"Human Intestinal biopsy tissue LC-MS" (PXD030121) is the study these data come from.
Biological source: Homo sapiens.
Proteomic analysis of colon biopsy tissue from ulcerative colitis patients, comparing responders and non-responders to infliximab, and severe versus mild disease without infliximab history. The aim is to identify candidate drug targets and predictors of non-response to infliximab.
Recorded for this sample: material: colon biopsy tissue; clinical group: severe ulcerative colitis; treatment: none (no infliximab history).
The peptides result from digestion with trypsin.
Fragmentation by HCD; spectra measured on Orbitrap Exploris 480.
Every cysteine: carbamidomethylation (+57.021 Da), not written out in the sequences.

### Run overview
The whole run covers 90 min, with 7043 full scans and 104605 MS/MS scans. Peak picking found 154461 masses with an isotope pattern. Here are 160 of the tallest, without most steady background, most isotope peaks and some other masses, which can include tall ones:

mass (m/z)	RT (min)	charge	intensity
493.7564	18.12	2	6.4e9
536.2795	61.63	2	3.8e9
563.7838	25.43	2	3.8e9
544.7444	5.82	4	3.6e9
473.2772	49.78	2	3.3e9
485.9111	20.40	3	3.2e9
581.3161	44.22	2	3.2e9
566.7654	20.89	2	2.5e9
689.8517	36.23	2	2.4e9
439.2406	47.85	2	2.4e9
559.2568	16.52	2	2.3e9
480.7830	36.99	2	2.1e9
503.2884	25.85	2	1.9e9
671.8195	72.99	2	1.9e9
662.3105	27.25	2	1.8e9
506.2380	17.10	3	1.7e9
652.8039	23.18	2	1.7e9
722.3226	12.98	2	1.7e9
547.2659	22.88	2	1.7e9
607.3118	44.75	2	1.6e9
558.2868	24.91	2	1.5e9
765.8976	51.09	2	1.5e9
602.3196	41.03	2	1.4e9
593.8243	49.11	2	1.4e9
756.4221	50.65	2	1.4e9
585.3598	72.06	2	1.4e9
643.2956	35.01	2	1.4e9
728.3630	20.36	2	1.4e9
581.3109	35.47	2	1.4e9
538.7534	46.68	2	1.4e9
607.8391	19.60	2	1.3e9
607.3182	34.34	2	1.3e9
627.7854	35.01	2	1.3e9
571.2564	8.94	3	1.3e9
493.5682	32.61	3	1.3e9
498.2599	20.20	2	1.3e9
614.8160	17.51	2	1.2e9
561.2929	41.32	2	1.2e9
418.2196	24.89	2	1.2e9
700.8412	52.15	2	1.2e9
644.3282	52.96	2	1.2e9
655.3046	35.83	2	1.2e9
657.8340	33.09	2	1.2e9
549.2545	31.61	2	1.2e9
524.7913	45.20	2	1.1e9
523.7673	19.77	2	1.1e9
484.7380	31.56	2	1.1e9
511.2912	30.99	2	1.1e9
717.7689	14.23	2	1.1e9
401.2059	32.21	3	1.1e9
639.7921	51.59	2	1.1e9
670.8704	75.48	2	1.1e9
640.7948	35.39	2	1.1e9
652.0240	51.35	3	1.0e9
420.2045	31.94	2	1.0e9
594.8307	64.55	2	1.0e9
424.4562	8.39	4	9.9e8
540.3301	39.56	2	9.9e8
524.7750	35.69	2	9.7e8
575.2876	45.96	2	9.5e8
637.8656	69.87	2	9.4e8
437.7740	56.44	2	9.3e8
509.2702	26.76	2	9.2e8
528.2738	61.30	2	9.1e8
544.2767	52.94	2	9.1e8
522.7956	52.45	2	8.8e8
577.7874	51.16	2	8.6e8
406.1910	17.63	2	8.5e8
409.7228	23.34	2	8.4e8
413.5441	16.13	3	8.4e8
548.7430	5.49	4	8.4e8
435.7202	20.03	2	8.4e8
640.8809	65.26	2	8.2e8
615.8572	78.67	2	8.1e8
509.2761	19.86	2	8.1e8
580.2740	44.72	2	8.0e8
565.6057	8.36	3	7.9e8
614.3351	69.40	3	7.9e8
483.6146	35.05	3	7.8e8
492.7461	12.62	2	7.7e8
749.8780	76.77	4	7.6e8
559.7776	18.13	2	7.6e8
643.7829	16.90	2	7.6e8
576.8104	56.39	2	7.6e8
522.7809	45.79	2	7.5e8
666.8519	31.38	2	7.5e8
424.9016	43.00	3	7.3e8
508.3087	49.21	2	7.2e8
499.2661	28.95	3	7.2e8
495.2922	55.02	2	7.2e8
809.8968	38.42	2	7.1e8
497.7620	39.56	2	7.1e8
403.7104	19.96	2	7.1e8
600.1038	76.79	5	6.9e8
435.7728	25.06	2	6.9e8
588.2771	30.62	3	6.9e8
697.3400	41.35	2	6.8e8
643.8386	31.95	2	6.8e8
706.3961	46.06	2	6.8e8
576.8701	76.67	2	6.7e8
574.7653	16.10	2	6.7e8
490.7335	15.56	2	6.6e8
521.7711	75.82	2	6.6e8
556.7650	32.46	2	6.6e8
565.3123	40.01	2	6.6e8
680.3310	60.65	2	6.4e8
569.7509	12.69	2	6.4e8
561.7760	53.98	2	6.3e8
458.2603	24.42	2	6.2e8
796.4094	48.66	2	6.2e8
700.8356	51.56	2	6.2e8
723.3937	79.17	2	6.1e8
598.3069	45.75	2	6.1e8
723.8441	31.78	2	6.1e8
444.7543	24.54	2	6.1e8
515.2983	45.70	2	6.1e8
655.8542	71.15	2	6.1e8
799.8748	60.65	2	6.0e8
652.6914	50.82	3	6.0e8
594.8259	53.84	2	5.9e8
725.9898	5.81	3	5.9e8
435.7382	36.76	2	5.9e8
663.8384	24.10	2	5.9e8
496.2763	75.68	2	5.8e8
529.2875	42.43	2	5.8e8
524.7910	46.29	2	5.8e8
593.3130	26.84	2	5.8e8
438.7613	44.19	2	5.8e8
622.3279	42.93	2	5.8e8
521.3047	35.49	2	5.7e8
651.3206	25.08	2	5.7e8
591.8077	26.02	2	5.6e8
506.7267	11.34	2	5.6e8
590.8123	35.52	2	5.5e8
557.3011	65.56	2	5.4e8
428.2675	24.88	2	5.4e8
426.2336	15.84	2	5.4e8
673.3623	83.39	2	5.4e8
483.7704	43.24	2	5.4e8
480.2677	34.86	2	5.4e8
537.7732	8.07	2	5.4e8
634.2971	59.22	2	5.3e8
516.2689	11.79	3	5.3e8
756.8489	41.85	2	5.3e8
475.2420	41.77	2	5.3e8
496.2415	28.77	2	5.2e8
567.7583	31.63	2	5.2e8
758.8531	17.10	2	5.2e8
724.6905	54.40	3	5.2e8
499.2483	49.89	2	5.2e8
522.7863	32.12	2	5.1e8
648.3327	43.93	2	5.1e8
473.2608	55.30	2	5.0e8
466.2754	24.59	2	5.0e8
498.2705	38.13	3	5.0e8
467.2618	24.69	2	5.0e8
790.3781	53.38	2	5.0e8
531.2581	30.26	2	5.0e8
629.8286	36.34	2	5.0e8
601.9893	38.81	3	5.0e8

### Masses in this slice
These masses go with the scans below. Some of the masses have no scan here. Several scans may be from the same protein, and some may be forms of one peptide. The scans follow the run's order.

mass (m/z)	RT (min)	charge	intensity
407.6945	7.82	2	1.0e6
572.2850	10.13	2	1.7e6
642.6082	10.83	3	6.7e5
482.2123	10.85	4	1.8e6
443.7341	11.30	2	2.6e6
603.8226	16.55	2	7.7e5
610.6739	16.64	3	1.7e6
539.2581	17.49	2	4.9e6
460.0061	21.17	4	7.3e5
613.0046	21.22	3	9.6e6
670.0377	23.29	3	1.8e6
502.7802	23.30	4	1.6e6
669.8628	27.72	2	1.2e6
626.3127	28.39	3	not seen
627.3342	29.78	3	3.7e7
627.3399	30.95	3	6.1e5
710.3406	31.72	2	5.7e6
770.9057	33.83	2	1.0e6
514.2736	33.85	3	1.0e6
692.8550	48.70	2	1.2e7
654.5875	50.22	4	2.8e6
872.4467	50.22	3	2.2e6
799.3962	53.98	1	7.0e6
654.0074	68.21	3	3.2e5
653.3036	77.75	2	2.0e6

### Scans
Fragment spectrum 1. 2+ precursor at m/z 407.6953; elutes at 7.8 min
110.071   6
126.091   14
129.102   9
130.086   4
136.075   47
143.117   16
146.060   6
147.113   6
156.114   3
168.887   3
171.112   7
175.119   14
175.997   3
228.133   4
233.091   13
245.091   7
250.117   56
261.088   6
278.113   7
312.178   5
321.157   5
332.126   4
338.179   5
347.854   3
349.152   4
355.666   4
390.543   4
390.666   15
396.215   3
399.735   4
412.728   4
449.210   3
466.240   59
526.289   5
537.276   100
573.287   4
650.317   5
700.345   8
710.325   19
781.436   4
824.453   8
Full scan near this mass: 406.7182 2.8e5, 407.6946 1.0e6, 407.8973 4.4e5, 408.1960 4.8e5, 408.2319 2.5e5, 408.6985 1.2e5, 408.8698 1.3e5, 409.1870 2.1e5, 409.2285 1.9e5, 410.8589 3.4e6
Peak annotations: 136.08 = imm. Y | 175.12 = y1 | 250.12 = a2 | 261.09 = b2-17 | 278.11 = b2 | 321.16 = a3 | 332.13 = b3-17 | 338.18 = y2 | 349.15 = b3 | 449.21 = y4-17 | 466.24 = y4 | 537.28 = y5 | 700.35 = y6
Suggested sequence: NYAGAYR (confident, 99%)

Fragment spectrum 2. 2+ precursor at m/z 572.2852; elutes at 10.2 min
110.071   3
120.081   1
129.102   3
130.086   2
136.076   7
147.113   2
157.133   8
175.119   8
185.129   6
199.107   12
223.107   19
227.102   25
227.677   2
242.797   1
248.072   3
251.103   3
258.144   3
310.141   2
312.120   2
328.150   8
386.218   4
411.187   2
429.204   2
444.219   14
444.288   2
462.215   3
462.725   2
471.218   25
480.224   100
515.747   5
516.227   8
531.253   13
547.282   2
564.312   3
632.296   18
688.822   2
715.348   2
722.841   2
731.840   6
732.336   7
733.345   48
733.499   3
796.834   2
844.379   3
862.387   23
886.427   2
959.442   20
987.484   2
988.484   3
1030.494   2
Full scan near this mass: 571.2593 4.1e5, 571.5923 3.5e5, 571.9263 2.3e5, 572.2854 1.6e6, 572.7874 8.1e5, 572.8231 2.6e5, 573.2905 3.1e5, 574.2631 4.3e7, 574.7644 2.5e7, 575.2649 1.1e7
Peak annotations: 157.13 = a2 | 175.12 = y1 | 185.13 = b2 | 199.11 = PE-28 internal | 227.10 = PE internal | 310.14 = PET-18 internal | 328.15 = PET internal | 444.22 = y4 | 471.22 = y9-18^2 | 480.22 = y9^2 | 515.75 = y10^2 | 516.23 = PETTS internal | 531.25 = y5 | 632.30 = y6 | 715.35 = y7-18 | 733.35 = y7 | 844.38 = y8-18 | 862.39 = y8 | 959.44 = y9 | 1030.49 = y10
Suggested sequence: LAPETTSPGDR (confident, 99%)

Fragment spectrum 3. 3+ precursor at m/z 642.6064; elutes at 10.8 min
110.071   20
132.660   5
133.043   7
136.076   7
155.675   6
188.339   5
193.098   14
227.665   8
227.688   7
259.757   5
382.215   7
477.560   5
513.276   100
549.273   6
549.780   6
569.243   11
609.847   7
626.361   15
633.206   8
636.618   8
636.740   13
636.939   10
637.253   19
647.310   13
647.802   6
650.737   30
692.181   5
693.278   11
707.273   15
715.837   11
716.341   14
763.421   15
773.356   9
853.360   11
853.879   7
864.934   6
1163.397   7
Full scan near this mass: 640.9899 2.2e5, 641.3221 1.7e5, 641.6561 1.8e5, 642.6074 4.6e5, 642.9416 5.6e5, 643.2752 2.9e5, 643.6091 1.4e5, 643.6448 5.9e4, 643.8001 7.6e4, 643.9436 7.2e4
Peak annotations: 110.07 = imm. H | 133.04 = imm. C(cam) | 136.08 = imm. Y | 193.10 = a2 | 382.22 = y7^2 | 513.28 = y5 | 569.24 = y15^3 | 626.36 = y6 | 633.21 = b5 | 636.94 = parent-17^3 | 647.31 = y12^2 | 650.74 = b11^2 | 707.27 = b12^2 | 715.84 = y13^2 | 716.34 = y13^2 13C | 763.42 = y7 | 773.36 = y14^2 | 853.36 = y15^2 | 1163.40 = b10
Suggested sequence: GYCDHGGQCQHLPSGPR (probable, 90%)

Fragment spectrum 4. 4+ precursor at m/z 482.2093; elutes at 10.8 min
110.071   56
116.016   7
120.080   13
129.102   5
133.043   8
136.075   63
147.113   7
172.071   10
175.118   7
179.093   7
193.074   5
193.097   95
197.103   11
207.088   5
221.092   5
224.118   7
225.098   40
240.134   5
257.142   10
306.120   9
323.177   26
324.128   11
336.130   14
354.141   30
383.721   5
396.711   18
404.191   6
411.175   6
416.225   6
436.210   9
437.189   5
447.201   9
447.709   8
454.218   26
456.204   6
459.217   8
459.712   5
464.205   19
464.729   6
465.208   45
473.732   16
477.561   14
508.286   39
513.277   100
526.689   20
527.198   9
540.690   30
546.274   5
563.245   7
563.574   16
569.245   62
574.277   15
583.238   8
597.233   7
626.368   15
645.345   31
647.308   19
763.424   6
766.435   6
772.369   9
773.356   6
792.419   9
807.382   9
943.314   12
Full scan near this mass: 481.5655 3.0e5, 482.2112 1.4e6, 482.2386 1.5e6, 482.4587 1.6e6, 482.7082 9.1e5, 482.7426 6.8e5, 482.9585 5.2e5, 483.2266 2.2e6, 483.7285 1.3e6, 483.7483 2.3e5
Same neutral mass as scan 3, in a different charge state and at about the same time. Shared peaks include that scan's y5, y7, y12^2, y14^2 and y15^3.
Peak annotations: 110.07 = imm. H | 133.04 = imm. C(cam) | 136.08 = imm. Y | 175.12 = y1 | 193.10 = a2 | 221.09 = b2 | 257.14 = y5^2 | 416.23 = y4 | 477.56 = y13^3 | 513.28 = y5 | 569.25 = y15^3 | 647.31 = y12^2 | 763.42 = y7 | 773.36 = y14^2
Suggested sequence: GYCDHGGQCQHLPSGPR (confident, 99%)

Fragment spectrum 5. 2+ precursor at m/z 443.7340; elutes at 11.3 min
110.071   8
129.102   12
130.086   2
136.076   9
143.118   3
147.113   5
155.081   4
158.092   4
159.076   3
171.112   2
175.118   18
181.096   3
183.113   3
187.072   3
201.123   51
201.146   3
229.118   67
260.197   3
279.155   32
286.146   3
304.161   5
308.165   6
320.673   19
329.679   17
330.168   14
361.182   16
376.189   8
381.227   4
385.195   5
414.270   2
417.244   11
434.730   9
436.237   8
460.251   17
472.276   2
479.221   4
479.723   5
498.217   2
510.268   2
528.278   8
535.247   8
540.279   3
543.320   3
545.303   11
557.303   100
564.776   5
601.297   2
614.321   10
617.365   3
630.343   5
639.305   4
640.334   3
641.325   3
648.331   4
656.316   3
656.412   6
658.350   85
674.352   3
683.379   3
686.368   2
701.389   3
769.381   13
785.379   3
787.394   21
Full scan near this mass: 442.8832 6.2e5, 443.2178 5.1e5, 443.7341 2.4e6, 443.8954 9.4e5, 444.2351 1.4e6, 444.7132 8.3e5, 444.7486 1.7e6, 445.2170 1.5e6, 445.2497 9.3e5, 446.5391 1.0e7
Peak annotations: 158.09 = y1-17 | 159.08 = GE-28 internal | 175.12 = y1 | 187.07 = GE internal | 201.12 = a2 | 229.12 = b2 | 279.16 = y5^2 | 304.16 = y2 | 320.67 = y6-18^2 | 329.68 = y6^2 | 330.17 = b3 | 361.18 = y3 | 385.20 = y7-18^2 | 434.73 = parent-18^2 | 460.25 = y4 | 540.28 = y5-17 | 557.30 = y5 | 640.33 = y6-18 | 641.33 = y6-17 | 658.35 = y6 | 769.38 = y7-18 | 787.39 = y7
Suggested sequence: VETPVGER (confident, 99%)

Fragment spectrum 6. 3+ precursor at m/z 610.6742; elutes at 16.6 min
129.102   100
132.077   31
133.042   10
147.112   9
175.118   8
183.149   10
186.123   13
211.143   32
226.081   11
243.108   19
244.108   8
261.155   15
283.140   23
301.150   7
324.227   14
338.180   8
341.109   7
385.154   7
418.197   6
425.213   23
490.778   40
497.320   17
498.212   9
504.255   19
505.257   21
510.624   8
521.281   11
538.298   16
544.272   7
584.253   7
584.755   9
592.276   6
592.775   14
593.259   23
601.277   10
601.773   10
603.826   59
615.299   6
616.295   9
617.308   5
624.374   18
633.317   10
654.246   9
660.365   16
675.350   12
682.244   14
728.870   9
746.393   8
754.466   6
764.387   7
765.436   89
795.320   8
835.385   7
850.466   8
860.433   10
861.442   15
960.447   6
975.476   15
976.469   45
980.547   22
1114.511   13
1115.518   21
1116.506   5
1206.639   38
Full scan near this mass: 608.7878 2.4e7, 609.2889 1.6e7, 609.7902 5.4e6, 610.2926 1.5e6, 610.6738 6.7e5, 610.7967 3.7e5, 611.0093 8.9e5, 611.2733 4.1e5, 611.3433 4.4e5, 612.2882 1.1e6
Peak annotations: 175.12 = y1 | 283.14 = b3-18 | 301.15 = b3 | 324.23 = PLL internal | 490.78 = y8^2 | 497.32 = y4 | 510.62 = y13^3 | 603.83 = y10^2 | 624.37 = b6 | 660.37 = y11^2 | 754.47 = y6 | 765.44 = y13^2 | 850.47 = b8 | 980.55 = y8 | 1206.64 = y10
Suggested sequence: DGKPLLPEPEEKPKPR (probable, 90%)

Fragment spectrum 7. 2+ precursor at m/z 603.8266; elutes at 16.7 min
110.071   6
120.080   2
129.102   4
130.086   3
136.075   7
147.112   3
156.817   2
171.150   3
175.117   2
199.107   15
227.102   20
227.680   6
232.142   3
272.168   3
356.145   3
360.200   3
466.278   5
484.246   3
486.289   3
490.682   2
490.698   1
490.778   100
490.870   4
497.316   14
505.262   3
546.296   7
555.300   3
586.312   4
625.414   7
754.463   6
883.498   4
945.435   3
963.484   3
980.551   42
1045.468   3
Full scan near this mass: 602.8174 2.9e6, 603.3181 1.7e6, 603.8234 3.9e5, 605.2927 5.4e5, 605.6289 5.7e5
Relative to scan 6, the neutral mass is about 623.36 Da lighter. Shared peaks include scan 6's y1, y4, y6, y8 and y8^2. Shifted by that mass: that scan's b8 to 227.10 (b2 here).
Peak annotations: 175.12 = y1 | 199.11 = a2 | 227.10 = b2 | 272.17 = y2 | 356.15 = EPE internal | 490.78 = y8^2 | 497.32 = y4 | 546.30 = y9-18^2 | 555.30 = y9^2 | 625.41 = y5 | 754.46 = y6 | 883.50 = y7 | 980.55 = y8
Suggested sequence: PEPEEKPKPR (confident, 99%)

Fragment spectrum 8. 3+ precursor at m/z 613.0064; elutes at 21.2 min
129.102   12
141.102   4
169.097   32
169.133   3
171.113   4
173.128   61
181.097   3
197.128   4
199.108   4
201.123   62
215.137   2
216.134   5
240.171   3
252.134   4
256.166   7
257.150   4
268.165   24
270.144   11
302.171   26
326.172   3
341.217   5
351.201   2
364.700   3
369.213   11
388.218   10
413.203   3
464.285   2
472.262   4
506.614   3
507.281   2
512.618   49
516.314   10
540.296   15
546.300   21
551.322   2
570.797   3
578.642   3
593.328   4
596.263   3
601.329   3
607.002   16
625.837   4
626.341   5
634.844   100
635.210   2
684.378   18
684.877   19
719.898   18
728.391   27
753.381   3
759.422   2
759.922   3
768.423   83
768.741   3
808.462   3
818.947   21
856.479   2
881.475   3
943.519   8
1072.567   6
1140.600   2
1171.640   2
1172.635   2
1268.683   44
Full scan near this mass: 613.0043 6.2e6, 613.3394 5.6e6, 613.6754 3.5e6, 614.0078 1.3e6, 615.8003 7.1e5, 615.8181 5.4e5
Peak annotations: 129.10 = y1-18 | 141.10 = PA-28 internal | 169.10 = PA internal | 169.13 = VP-28 internal | 171.11 = AV internal | 173.13 = a2 | 181.10 = TP-18 internal | 197.13 = VP internal | 199.11 = TP internal | 201.12 = b2 | 215.14 = LT internal | 216.13 = SK internal | 252.13 = TPA-18 internal | 268.17 = PAV internal | 270.14 = TPA internal | 302.17 = b3 | 326.17 = PVE internal | 364.70 = y7^2 | 369.21 = TPAV internal | 388.22 = y4 | 413.20 = PVES internal | 464.29 = PAVPV internal | 472.26 = y9^2 | 512.62 = y15^3 | 516.31 = y5 | 546.30 = y16^3 | 551.32 = b6-18 | 593.33 = PAVPVE internal | 607.00 = parent-18^3 | 625.84 = y12-18^2 | 626.34 = y12-18^2 13C | 634.84 = y12^2 | 684.38 = y13^2 | 684.88 = y13^2 13C | 719.90 = y14^2 | 728.39 = y7 | 759.42 = y15-18^2 | 759.92 = y15-18^2 13C | 768.42 = y15^2 | 818.95 = y16^2 | 856.48 = y8 | 943.52 = y9 | 1072.57 = y10 | 1171.64 = y11 | 1172.64 = y11 13C | 1268.68 = y12
Suggested sequence: SLTPAVPVESKPDKPSGK (confident, 99%)

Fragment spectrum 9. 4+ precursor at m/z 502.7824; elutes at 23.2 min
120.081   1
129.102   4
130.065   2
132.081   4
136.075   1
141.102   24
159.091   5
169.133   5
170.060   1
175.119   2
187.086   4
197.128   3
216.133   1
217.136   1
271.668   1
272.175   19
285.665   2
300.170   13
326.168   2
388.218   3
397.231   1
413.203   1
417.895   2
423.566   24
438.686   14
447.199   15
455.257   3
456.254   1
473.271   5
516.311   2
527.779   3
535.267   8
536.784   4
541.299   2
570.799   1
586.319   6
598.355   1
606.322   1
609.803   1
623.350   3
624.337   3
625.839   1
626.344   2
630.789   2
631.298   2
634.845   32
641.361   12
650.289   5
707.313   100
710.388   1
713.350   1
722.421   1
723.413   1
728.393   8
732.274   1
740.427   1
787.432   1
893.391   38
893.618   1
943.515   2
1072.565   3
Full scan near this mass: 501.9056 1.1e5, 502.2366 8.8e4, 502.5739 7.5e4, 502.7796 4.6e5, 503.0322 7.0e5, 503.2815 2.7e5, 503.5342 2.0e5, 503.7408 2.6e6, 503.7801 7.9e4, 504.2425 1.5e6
Peak annotations: 129.10 = y1-18 | 285.67 = b5^2 | 326.17 = PVE internal | 388.22 = y4 | 413.20 = PVES internal | 423.57 = y12^3 | 455.26 = b4-18 | 473.27 = b4 | 516.31 = y5 | 527.78 = y10-18^2 | 536.78 = y10^2 | 541.30 = PVESK internal | 586.32 = y11^2 | 623.35 = b6-18 | 624.34 = b6-17 | 625.84 = y12-18^2 | 626.34 = y12-18^2 13C | 634.85 = y12^2 | 641.36 = b6 | 710.39 = y7-18 | 722.42 = b7-18 | 728.39 = y7 | 740.43 = b7 | 943.52 = y9 | 1072.57 = y10
Suggested sequence: K(carb)SLTPAVPVESKPDKPSGK (possible, 50%) / (carb)-KSLTPAVPVESKPDKPSGK (unlikely, 15%)
The peaks do not settle the modification site.

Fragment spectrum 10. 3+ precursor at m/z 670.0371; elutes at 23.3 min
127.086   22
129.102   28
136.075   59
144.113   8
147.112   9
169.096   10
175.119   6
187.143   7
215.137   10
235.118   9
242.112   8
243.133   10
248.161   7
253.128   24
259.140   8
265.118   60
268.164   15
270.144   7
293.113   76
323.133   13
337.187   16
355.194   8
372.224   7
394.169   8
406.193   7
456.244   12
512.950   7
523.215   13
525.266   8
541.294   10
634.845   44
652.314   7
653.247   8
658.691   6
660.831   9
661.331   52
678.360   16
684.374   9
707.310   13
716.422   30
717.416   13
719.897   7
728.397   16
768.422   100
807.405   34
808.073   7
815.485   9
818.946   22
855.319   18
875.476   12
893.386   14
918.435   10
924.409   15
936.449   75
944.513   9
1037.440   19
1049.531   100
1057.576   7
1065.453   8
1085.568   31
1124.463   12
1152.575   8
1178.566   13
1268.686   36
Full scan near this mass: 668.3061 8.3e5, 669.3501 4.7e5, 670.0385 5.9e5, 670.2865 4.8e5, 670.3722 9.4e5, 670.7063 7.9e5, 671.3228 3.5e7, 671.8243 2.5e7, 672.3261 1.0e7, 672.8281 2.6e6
Peak annotations: 129.10 = y1-18 | 144.11 = a1 | 147.11 = y1 | 242.11 = b2-17 | 259.14 = b2 | 268.16 = PAV internal | 270.14 = TPA internal | 355.19 = b3-17 | 372.22 = b3 | 456.24 = b4-17 | 525.27 = PDKPS internal | 541.29 = PVESK internal | 634.85 = y12^2 | 684.37 = y13^2 | 719.90 = y14^2 | 728.40 = y7 | 768.42 = y15^2 | 818.95 = y16^2 | 875.48 = y17^2 | 1268.69 = y12
Suggested sequence: K(carb)SLTPAVPVESKPDKPSGK (possible, 40%)

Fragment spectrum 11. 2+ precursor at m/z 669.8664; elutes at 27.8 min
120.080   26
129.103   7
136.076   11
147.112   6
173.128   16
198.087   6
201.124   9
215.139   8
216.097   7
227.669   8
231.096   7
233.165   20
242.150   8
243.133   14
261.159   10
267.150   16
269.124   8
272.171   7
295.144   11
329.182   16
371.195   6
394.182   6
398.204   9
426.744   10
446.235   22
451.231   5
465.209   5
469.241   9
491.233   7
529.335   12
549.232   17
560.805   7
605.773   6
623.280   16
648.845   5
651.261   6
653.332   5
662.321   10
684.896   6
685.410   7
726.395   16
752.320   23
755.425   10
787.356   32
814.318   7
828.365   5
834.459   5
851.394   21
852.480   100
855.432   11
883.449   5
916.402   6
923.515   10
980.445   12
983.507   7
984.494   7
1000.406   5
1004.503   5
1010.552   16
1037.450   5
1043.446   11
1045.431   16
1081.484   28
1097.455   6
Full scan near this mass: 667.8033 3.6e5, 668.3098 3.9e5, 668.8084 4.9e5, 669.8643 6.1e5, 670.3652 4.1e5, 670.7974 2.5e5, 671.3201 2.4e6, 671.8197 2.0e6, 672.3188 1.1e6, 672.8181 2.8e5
Peak annotations: 129.10 = y1-18 | 147.11 = y1 | 173.13 = a2 | 201.12 = b2 | 329.18 = b3 | 398.20 = b4-18 | 426.74 = y8^2 | 469.24 = b5-18 | 529.34 = y5 | 560.81 = y11-18^2 | 755.43 = y7 | 834.46 = y8-18 | 852.48 = y8 | 923.52 = y9 | 1010.55 = y10
Suggested sequence: SIQSAPPEPATLK (confident, 99%)

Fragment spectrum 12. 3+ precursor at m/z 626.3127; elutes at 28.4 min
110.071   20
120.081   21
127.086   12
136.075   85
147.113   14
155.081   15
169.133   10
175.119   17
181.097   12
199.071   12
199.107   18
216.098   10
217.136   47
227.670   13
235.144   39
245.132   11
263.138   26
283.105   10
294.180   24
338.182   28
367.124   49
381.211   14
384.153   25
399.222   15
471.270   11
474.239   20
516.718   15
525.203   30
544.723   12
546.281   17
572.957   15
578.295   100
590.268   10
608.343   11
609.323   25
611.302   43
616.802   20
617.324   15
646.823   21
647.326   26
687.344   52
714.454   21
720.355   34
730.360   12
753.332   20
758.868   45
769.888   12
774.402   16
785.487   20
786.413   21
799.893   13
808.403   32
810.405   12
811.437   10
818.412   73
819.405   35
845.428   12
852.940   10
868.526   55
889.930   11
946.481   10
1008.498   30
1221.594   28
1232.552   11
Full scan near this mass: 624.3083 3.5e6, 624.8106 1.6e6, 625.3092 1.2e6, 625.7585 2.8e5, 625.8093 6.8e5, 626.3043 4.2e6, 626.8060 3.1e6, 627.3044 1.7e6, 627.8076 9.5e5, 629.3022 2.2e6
Peak annotations: 110.07 = imm. H | 120.08 = imm. F | 175.12 = y1 | 294.18 = PPV internal | 471.27 = y4 | 578.30 = y16^3 | 611.30 = y11^2 | 646.82 = y12^2 | 647.33 = y12^2 13C | 687.34 = y6 | 720.36 = y13^2 | 730.36 = b15-18^2 | 769.89 = y14^2 | 786.41 = y7 | 818.41 = y15^2 | 1221.59 = y11
Suggested sequence: SGPPVFAPSNHVSEAQPR (confident, 99%)

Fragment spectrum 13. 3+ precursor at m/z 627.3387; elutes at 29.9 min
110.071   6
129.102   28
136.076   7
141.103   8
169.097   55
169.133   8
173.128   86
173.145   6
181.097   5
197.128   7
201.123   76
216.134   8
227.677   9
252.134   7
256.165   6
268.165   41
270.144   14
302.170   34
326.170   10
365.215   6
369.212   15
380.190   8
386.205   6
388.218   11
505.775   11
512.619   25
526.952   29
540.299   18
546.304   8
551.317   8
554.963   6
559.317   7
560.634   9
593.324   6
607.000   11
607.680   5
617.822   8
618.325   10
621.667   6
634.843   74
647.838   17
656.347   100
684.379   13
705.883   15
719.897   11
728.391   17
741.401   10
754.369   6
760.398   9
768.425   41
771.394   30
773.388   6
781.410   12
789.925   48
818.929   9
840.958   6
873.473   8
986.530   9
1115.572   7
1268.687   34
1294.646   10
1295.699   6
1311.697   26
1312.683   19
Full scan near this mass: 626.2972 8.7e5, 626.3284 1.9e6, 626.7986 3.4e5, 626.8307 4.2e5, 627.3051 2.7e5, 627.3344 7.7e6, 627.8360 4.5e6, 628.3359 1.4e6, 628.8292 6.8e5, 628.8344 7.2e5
Relative to scan 8, this peptide measures about 43.00 Da heavier. Recurring here: that scan's b2, b3 and y4. Shifted by that mass, divided by the ion's charge: that scan's y5 to 559.32, y7 to 771.39, y7^2 to 386.21, y9 to 986.53, y10 to 1115.57.
Peak annotations: 129.10 = y1-18 | 141.10 = PA-28 internal | 169.10 = PA internal | 169.13 = VP-28 internal | 173.13 = a2 | 197.13 = VP internal | 201.12 = b2 | 216.13 = SK internal | 252.13 = TPA-18 internal | 268.17 = PAV internal | 270.14 = TPA internal | 302.17 = b3 | 326.17 = PVE internal | 365.22 = PAVP internal | 369.21 = TPAV internal | 386.21 = y7^2 | 388.22 = y4 | 526.95 = y15^3 | 546.30 = b11-18^2 | 551.32 = b6-18 | 559.32 = y5 | 560.63 = y16^3 | 593.32 = PAVPVE internal | 621.67 = parent-17^3 | 647.84 = y12-17^2 | 656.35 = y12^2 | 705.88 = y13^2 | 741.40 = y14^2 | 754.37 = y7-17 | 771.39 = y7 | 781.41 = y15-17^2 | 789.93 = y15^2 | 986.53 = y9 | 1115.57 = y10 | 1294.65 = y12-17 | 1311.70 = y12
Suggested sequence: SLTPAVPVESKPDK(carb)PSGK (probable, 90%)

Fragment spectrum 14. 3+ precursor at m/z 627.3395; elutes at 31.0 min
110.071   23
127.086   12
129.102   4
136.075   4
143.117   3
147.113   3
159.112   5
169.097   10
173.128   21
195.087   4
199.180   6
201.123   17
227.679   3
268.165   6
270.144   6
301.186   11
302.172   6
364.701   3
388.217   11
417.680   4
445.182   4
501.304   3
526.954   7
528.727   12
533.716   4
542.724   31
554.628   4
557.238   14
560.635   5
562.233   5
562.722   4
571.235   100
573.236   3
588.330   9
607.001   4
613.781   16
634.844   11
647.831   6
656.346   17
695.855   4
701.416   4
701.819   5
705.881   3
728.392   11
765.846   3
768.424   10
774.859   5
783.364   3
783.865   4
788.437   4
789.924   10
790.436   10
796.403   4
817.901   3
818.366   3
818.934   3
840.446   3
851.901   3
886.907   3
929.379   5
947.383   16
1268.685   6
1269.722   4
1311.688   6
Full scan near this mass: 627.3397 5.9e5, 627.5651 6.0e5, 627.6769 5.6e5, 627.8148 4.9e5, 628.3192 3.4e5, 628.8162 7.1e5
Peak annotations: 129.10 = y1-18 | 147.11 = y1 | 173.13 = a2 | 201.12 = b2 | 268.17 = PAV internal | 270.14 = TPA internal | 302.17 = b3 | 364.70 = y7^2 | 388.22 = y4 | 526.95 = y15^3 | 560.64 = y16^3 | 647.83 = y12-17^2 | 656.35 = y12^2 | 705.88 = y13^2 | 728.39 = y7 | 789.92 = y15^2 | 840.45 = y16^2 | 1311.69 = y12
Suggested sequence: SLTPAVPVESK(carb)PDKPSGK (unlikely, 35%)

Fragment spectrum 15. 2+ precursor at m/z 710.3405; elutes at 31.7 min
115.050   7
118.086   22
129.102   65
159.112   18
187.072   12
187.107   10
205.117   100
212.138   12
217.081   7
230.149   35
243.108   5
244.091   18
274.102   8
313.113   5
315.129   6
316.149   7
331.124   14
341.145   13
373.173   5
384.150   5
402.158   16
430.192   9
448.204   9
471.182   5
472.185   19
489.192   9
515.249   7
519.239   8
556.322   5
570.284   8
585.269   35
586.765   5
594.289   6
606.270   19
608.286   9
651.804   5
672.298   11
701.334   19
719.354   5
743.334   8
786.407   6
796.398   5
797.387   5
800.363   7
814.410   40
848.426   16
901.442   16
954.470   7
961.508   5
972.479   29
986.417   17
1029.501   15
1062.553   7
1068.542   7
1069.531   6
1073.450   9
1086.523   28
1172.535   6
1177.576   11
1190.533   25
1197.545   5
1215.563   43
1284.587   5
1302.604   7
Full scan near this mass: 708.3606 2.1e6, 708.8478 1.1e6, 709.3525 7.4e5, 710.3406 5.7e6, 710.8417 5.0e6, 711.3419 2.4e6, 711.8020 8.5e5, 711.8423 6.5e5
Peak annotations: 115.05 = GG internal | 118.09 = y1 | 187.07 = GE internal | 187.11 = y2-18 | 205.12 = y2 | 212.14 = b2-18 | 217.08 = ES internal | 230.15 = b2 | 244.09 = QD internal | 274.10 = GES internal | 315.13 = AGGE internal | 316.15 = y3-18 | 331.12 = GGES internal | 341.15 = PQD internal | 373.17 = y4-18 | 430.19 = y5-18 | 448.20 = y5 | 472.19 = PQDM internal | 515.25 = b10^2 | 519.24 = y6 | 570.28 = b5 | 585.27 = PQDMI internal | 606.27 = y7 | 608.29 = b12^2 | 651.80 = b13^2 | 672.30 = PQDMIS internal | 719.35 = y8 | 796.40 = b7-18 | 797.39 = b7-17 | 814.41 = b7 | 901.44 = b8 | 954.47 = b9-18 | 972.48 = b9 | 1029.50 = b10 | 1086.52 = b11 | 1190.53 = y12 | 1197.55 = b12-18 | 1215.56 = b12 | 1284.59 = b13-18 | 1302.60 = b13
Suggested sequence: TKPQDMISAGGESV (confident, 99%)

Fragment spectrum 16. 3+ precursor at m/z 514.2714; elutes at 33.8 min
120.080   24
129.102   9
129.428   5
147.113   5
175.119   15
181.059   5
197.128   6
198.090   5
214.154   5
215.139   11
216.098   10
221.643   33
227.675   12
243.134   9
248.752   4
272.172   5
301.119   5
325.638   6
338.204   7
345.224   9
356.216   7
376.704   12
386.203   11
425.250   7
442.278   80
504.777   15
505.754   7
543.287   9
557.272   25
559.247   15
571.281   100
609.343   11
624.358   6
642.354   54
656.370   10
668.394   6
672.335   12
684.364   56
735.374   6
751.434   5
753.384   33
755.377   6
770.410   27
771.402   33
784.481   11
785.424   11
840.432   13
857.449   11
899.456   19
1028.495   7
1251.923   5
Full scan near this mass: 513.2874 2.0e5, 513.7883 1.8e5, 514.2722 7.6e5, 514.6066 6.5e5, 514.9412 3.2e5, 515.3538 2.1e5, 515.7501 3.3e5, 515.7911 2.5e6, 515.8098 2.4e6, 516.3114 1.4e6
Peak annotations: 175.12 = y1 | 215.14 = EL-28 internal | 216.10 = SQ internal | 221.64 = y4^2 | 243.13 = EL internal | 345.22 = y3 | 376.70 = y7-18^2 | 386.20 = b7^2 | 425.25 = y4-17 | 442.28 = y4 | 505.75 = b9-18^2 | 543.29 = a5 | 571.28 = b5 | 624.36 = y6-18 | 642.35 = y6 | 656.37 = a6 | 684.36 = b6 | 753.38 = b7-18 | 770.41 = y7 | 771.40 = b7 | 840.43 = y8-17 | 857.45 = y8 | 899.46 = b8 | 1028.50 = b9
Suggested sequence: RDLGELSQEAPGLR (confident, 99%)

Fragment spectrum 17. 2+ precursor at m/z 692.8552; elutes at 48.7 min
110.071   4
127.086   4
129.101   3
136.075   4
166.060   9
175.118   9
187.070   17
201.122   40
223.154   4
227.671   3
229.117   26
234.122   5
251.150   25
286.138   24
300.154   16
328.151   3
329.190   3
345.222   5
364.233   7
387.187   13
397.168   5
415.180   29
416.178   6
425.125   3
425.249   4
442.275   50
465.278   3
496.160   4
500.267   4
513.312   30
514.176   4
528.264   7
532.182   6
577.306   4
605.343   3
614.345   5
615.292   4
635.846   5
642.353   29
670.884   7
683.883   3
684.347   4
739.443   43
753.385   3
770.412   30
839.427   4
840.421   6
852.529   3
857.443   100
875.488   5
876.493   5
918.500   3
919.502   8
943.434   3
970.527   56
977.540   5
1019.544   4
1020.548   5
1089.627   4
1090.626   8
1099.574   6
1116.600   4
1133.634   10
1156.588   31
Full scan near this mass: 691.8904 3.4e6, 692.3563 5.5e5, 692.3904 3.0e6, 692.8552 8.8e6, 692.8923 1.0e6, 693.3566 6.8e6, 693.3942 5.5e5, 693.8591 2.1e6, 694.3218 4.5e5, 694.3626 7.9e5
Against scan 16, this peptide measures about 156.10 Da lighter. Recurring here: scan 16's y1, y3, y4, y6, y7 and y8. Shifted by that mass: that scan's b5 to 415.18 (b4 here), b6 to 528.26 (b5 here), b7 to 615.29 (b6 here).
Peak annotations: 175.12 = y1 | 187.07 = GE internal | 201.12 = a2 | 229.12 = b2 | 286.14 = b3 | 300.15 = LGE internal | 345.22 = y3 | 387.19 = a4 | 397.17 = b4-18 | 415.18 = b4 | 416.18 = SQEA internal | 425.25 = y4-17 | 442.28 = y4 | 500.27 = a5 | 513.31 = y5 | 528.26 = b5 | 615.29 = b6 | 642.35 = y6 | 684.35 = parent-17^2 | 753.39 = y7-17 | 770.41 = y7 | 839.43 = y8-18 | 840.42 = y8-17 | 857.44 = y8 | 943.43 = b9 | 970.53 = y9 | 1099.57 = y10 | 1156.59 = y11
Suggested sequence: DLGELSQEAPGLR (confident, 99%)

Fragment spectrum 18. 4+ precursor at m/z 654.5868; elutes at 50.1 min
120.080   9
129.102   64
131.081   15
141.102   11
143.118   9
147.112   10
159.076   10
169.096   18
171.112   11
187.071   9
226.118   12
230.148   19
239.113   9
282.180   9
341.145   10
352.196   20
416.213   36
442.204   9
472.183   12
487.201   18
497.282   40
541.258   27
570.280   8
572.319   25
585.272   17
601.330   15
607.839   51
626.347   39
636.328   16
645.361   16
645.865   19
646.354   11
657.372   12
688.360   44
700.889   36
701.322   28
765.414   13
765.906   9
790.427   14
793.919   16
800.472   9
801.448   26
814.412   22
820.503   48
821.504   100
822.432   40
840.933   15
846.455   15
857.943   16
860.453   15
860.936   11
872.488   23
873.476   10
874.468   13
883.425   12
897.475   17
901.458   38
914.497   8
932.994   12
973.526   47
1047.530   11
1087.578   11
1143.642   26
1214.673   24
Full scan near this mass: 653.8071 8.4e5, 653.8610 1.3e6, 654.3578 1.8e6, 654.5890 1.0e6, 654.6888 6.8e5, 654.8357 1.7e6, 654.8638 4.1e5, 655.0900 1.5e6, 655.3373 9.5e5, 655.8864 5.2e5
Compared with scan 15, this peptide measures about 1195.65 Da heavier. Shared peaks include scan 15's b2, b5 and b7.
Peak annotations: 129.10 = y1-18 | 131.08 = SA-28 internal | 143.12 = VA-28 internal | 147.11 = y1 | 159.08 = SA internal | 171.11 = VA internal | 187.07 = GE internal | 226.12 = PQ internal | 230.15 = b2 | 341.15 = PQD internal | 416.21 = y4 | 472.18 = PQDM internal | 570.28 = b5 | 572.32 = y12^2 | 585.27 = PQDMI internal | 601.33 = y6 | 607.84 = y13^2 | 657.37 = y14^2 | 688.36 = y7 | 700.89 = y15^2 | 701.32 = b6 | 765.41 = y16^2 | 793.92 = y17^2 | 801.45 = y8 | 814.41 = b7 | 822.43 = y18^2 | 857.94 = y19^2 | 872.49 = y9 | 883.43 = b8-18 | 973.53 = y10 | 1143.64 = y12 | 1214.67 = y13
Suggested sequence: TKPQDMISAGGESVAGITAISGKPGDK (confident, 99%)

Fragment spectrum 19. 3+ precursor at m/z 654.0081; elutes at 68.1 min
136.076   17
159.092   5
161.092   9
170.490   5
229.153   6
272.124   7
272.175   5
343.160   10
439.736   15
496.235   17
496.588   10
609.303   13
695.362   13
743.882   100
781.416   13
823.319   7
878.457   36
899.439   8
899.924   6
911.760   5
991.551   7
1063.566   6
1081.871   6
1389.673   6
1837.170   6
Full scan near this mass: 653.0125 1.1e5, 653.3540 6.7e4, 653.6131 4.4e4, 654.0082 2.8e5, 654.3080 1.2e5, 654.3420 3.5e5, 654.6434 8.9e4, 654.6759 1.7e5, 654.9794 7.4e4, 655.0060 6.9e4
Peak annotations: 159.09 = imm. W | 161.09 = a2 | 272.12 = b3-18 | 272.18 = y2 | 343.16 = b4-18 | 439.74 = y7^2 | 609.30 = PPWDL internal | 695.36 = y11^2 | 743.88 = y12^2 | 781.42 = y6 | 878.46 = y7 | 991.55 = y8
Suggested sequence: TSTALPPWDLPPQFHPR (probable, 90%)

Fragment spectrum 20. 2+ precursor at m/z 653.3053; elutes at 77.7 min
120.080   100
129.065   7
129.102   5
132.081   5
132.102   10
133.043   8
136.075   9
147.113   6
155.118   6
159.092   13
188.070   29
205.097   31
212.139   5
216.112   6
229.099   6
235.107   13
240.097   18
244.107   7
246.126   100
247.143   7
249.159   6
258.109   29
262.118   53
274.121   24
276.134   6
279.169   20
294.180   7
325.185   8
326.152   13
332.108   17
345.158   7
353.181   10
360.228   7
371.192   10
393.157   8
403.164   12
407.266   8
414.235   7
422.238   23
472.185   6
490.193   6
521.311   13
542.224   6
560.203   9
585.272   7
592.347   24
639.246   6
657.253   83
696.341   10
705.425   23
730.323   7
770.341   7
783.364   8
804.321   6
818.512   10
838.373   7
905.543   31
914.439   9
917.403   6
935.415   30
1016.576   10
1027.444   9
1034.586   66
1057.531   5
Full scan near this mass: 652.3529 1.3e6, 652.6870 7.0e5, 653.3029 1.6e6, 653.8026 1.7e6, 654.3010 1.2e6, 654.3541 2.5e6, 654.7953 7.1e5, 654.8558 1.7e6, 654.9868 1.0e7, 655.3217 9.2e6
Peak annotations: 120.08 = imm. F | 132.10 = y1 | 240.10 = b2-18 | 258.11 = b2 | 279.17 = y2 | 326.15 = PPM internal | 332.11 = SED internal | 353.18 = b3-18 | 371.19 = b3 | 542.22 = PPMSE internal | 560.20 = PMSED internal | 657.25 = PPMSED internal | 696.34 = b6 | 783.36 = b7 | 838.37 = y7 | 917.40 = y8-18 | 935.42 = y8 | 1027.44 = b9
Suggested sequence: EQLPPMSEDFL (confident, 99%)

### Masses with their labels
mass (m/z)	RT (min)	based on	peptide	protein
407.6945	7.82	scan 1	NYAGAYR	TSTD1
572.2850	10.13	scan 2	LAPETTSPGDR	PLEKHO2
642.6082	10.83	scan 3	GYCDHGGQCQHLPSGPR	MUC4
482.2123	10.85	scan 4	GYCDHGGQCQHLPSGPR	MUC4
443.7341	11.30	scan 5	VETPVGER	PLEKHO2
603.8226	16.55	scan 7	PEPEEKPKPR	CAST
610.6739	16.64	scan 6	DGKPLLPEPEEKPKPR	CAST
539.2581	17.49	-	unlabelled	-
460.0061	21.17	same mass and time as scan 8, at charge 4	SLTPAVPVESKPDKPSGK	CAST
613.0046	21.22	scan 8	SLTPAVPVESKPDKPSGK	CAST
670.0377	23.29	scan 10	K(carb)SLTPAVPVESKPDKPSGK (only a guess)	CAST, if the peptide is right
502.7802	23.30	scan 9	K(carb)SLTPAVPVESKPDKPSGK (only a guess)	CAST, if the peptide is right
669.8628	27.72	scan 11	SIQSAPPEPATLK	CAST
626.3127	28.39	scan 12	SGPPVFAPSNHVSEAQPR	PLEKHO2
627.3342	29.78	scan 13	SLTPAVPVESKPDK(carb)PSGK	CAST
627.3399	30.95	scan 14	SLTPAVPVESK(carb)PDKPSGK (only a guess)	CAST, if the peptide is right
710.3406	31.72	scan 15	TKPQDMISAGGESV	CAST
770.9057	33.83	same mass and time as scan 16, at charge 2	RDLGELSQEAPGLR	PLEKHO2
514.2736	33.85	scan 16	RDLGELSQEAPGLR	PLEKHO2
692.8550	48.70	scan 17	DLGELSQEAPGLR	PLEKHO2
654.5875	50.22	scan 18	TKPQDMISAGGESVAGITAISGKPGDK	CAST
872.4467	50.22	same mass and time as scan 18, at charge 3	TKPQDMISAGGESVAGITAISGKPGDK	CAST
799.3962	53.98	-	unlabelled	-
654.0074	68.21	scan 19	TSTALPPWDLPPQFHPR	PLEKHO2
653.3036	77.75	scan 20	EQLPPMSEDFL	CAST

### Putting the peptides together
- Scans 2, 5, 12, 16, 17 and 19: 6 peptides of Pleckstrin homology domain-containing family O member 2 (PLEKHO2, Q8TD55). These scans cover residues 180-197, 211-229, 371-387 and 462-475 of its 490 residues.
- Scans 6, 7, 8, 11, 13, 15, 18 and 20: 7 peptides of Calpastatin (CAST, P20810). These scans cover residues 101-127, 133-150, 348-363, 414-426 and 501-511 of its 708 residues. Scans 9, 10 and 14 may belong here too.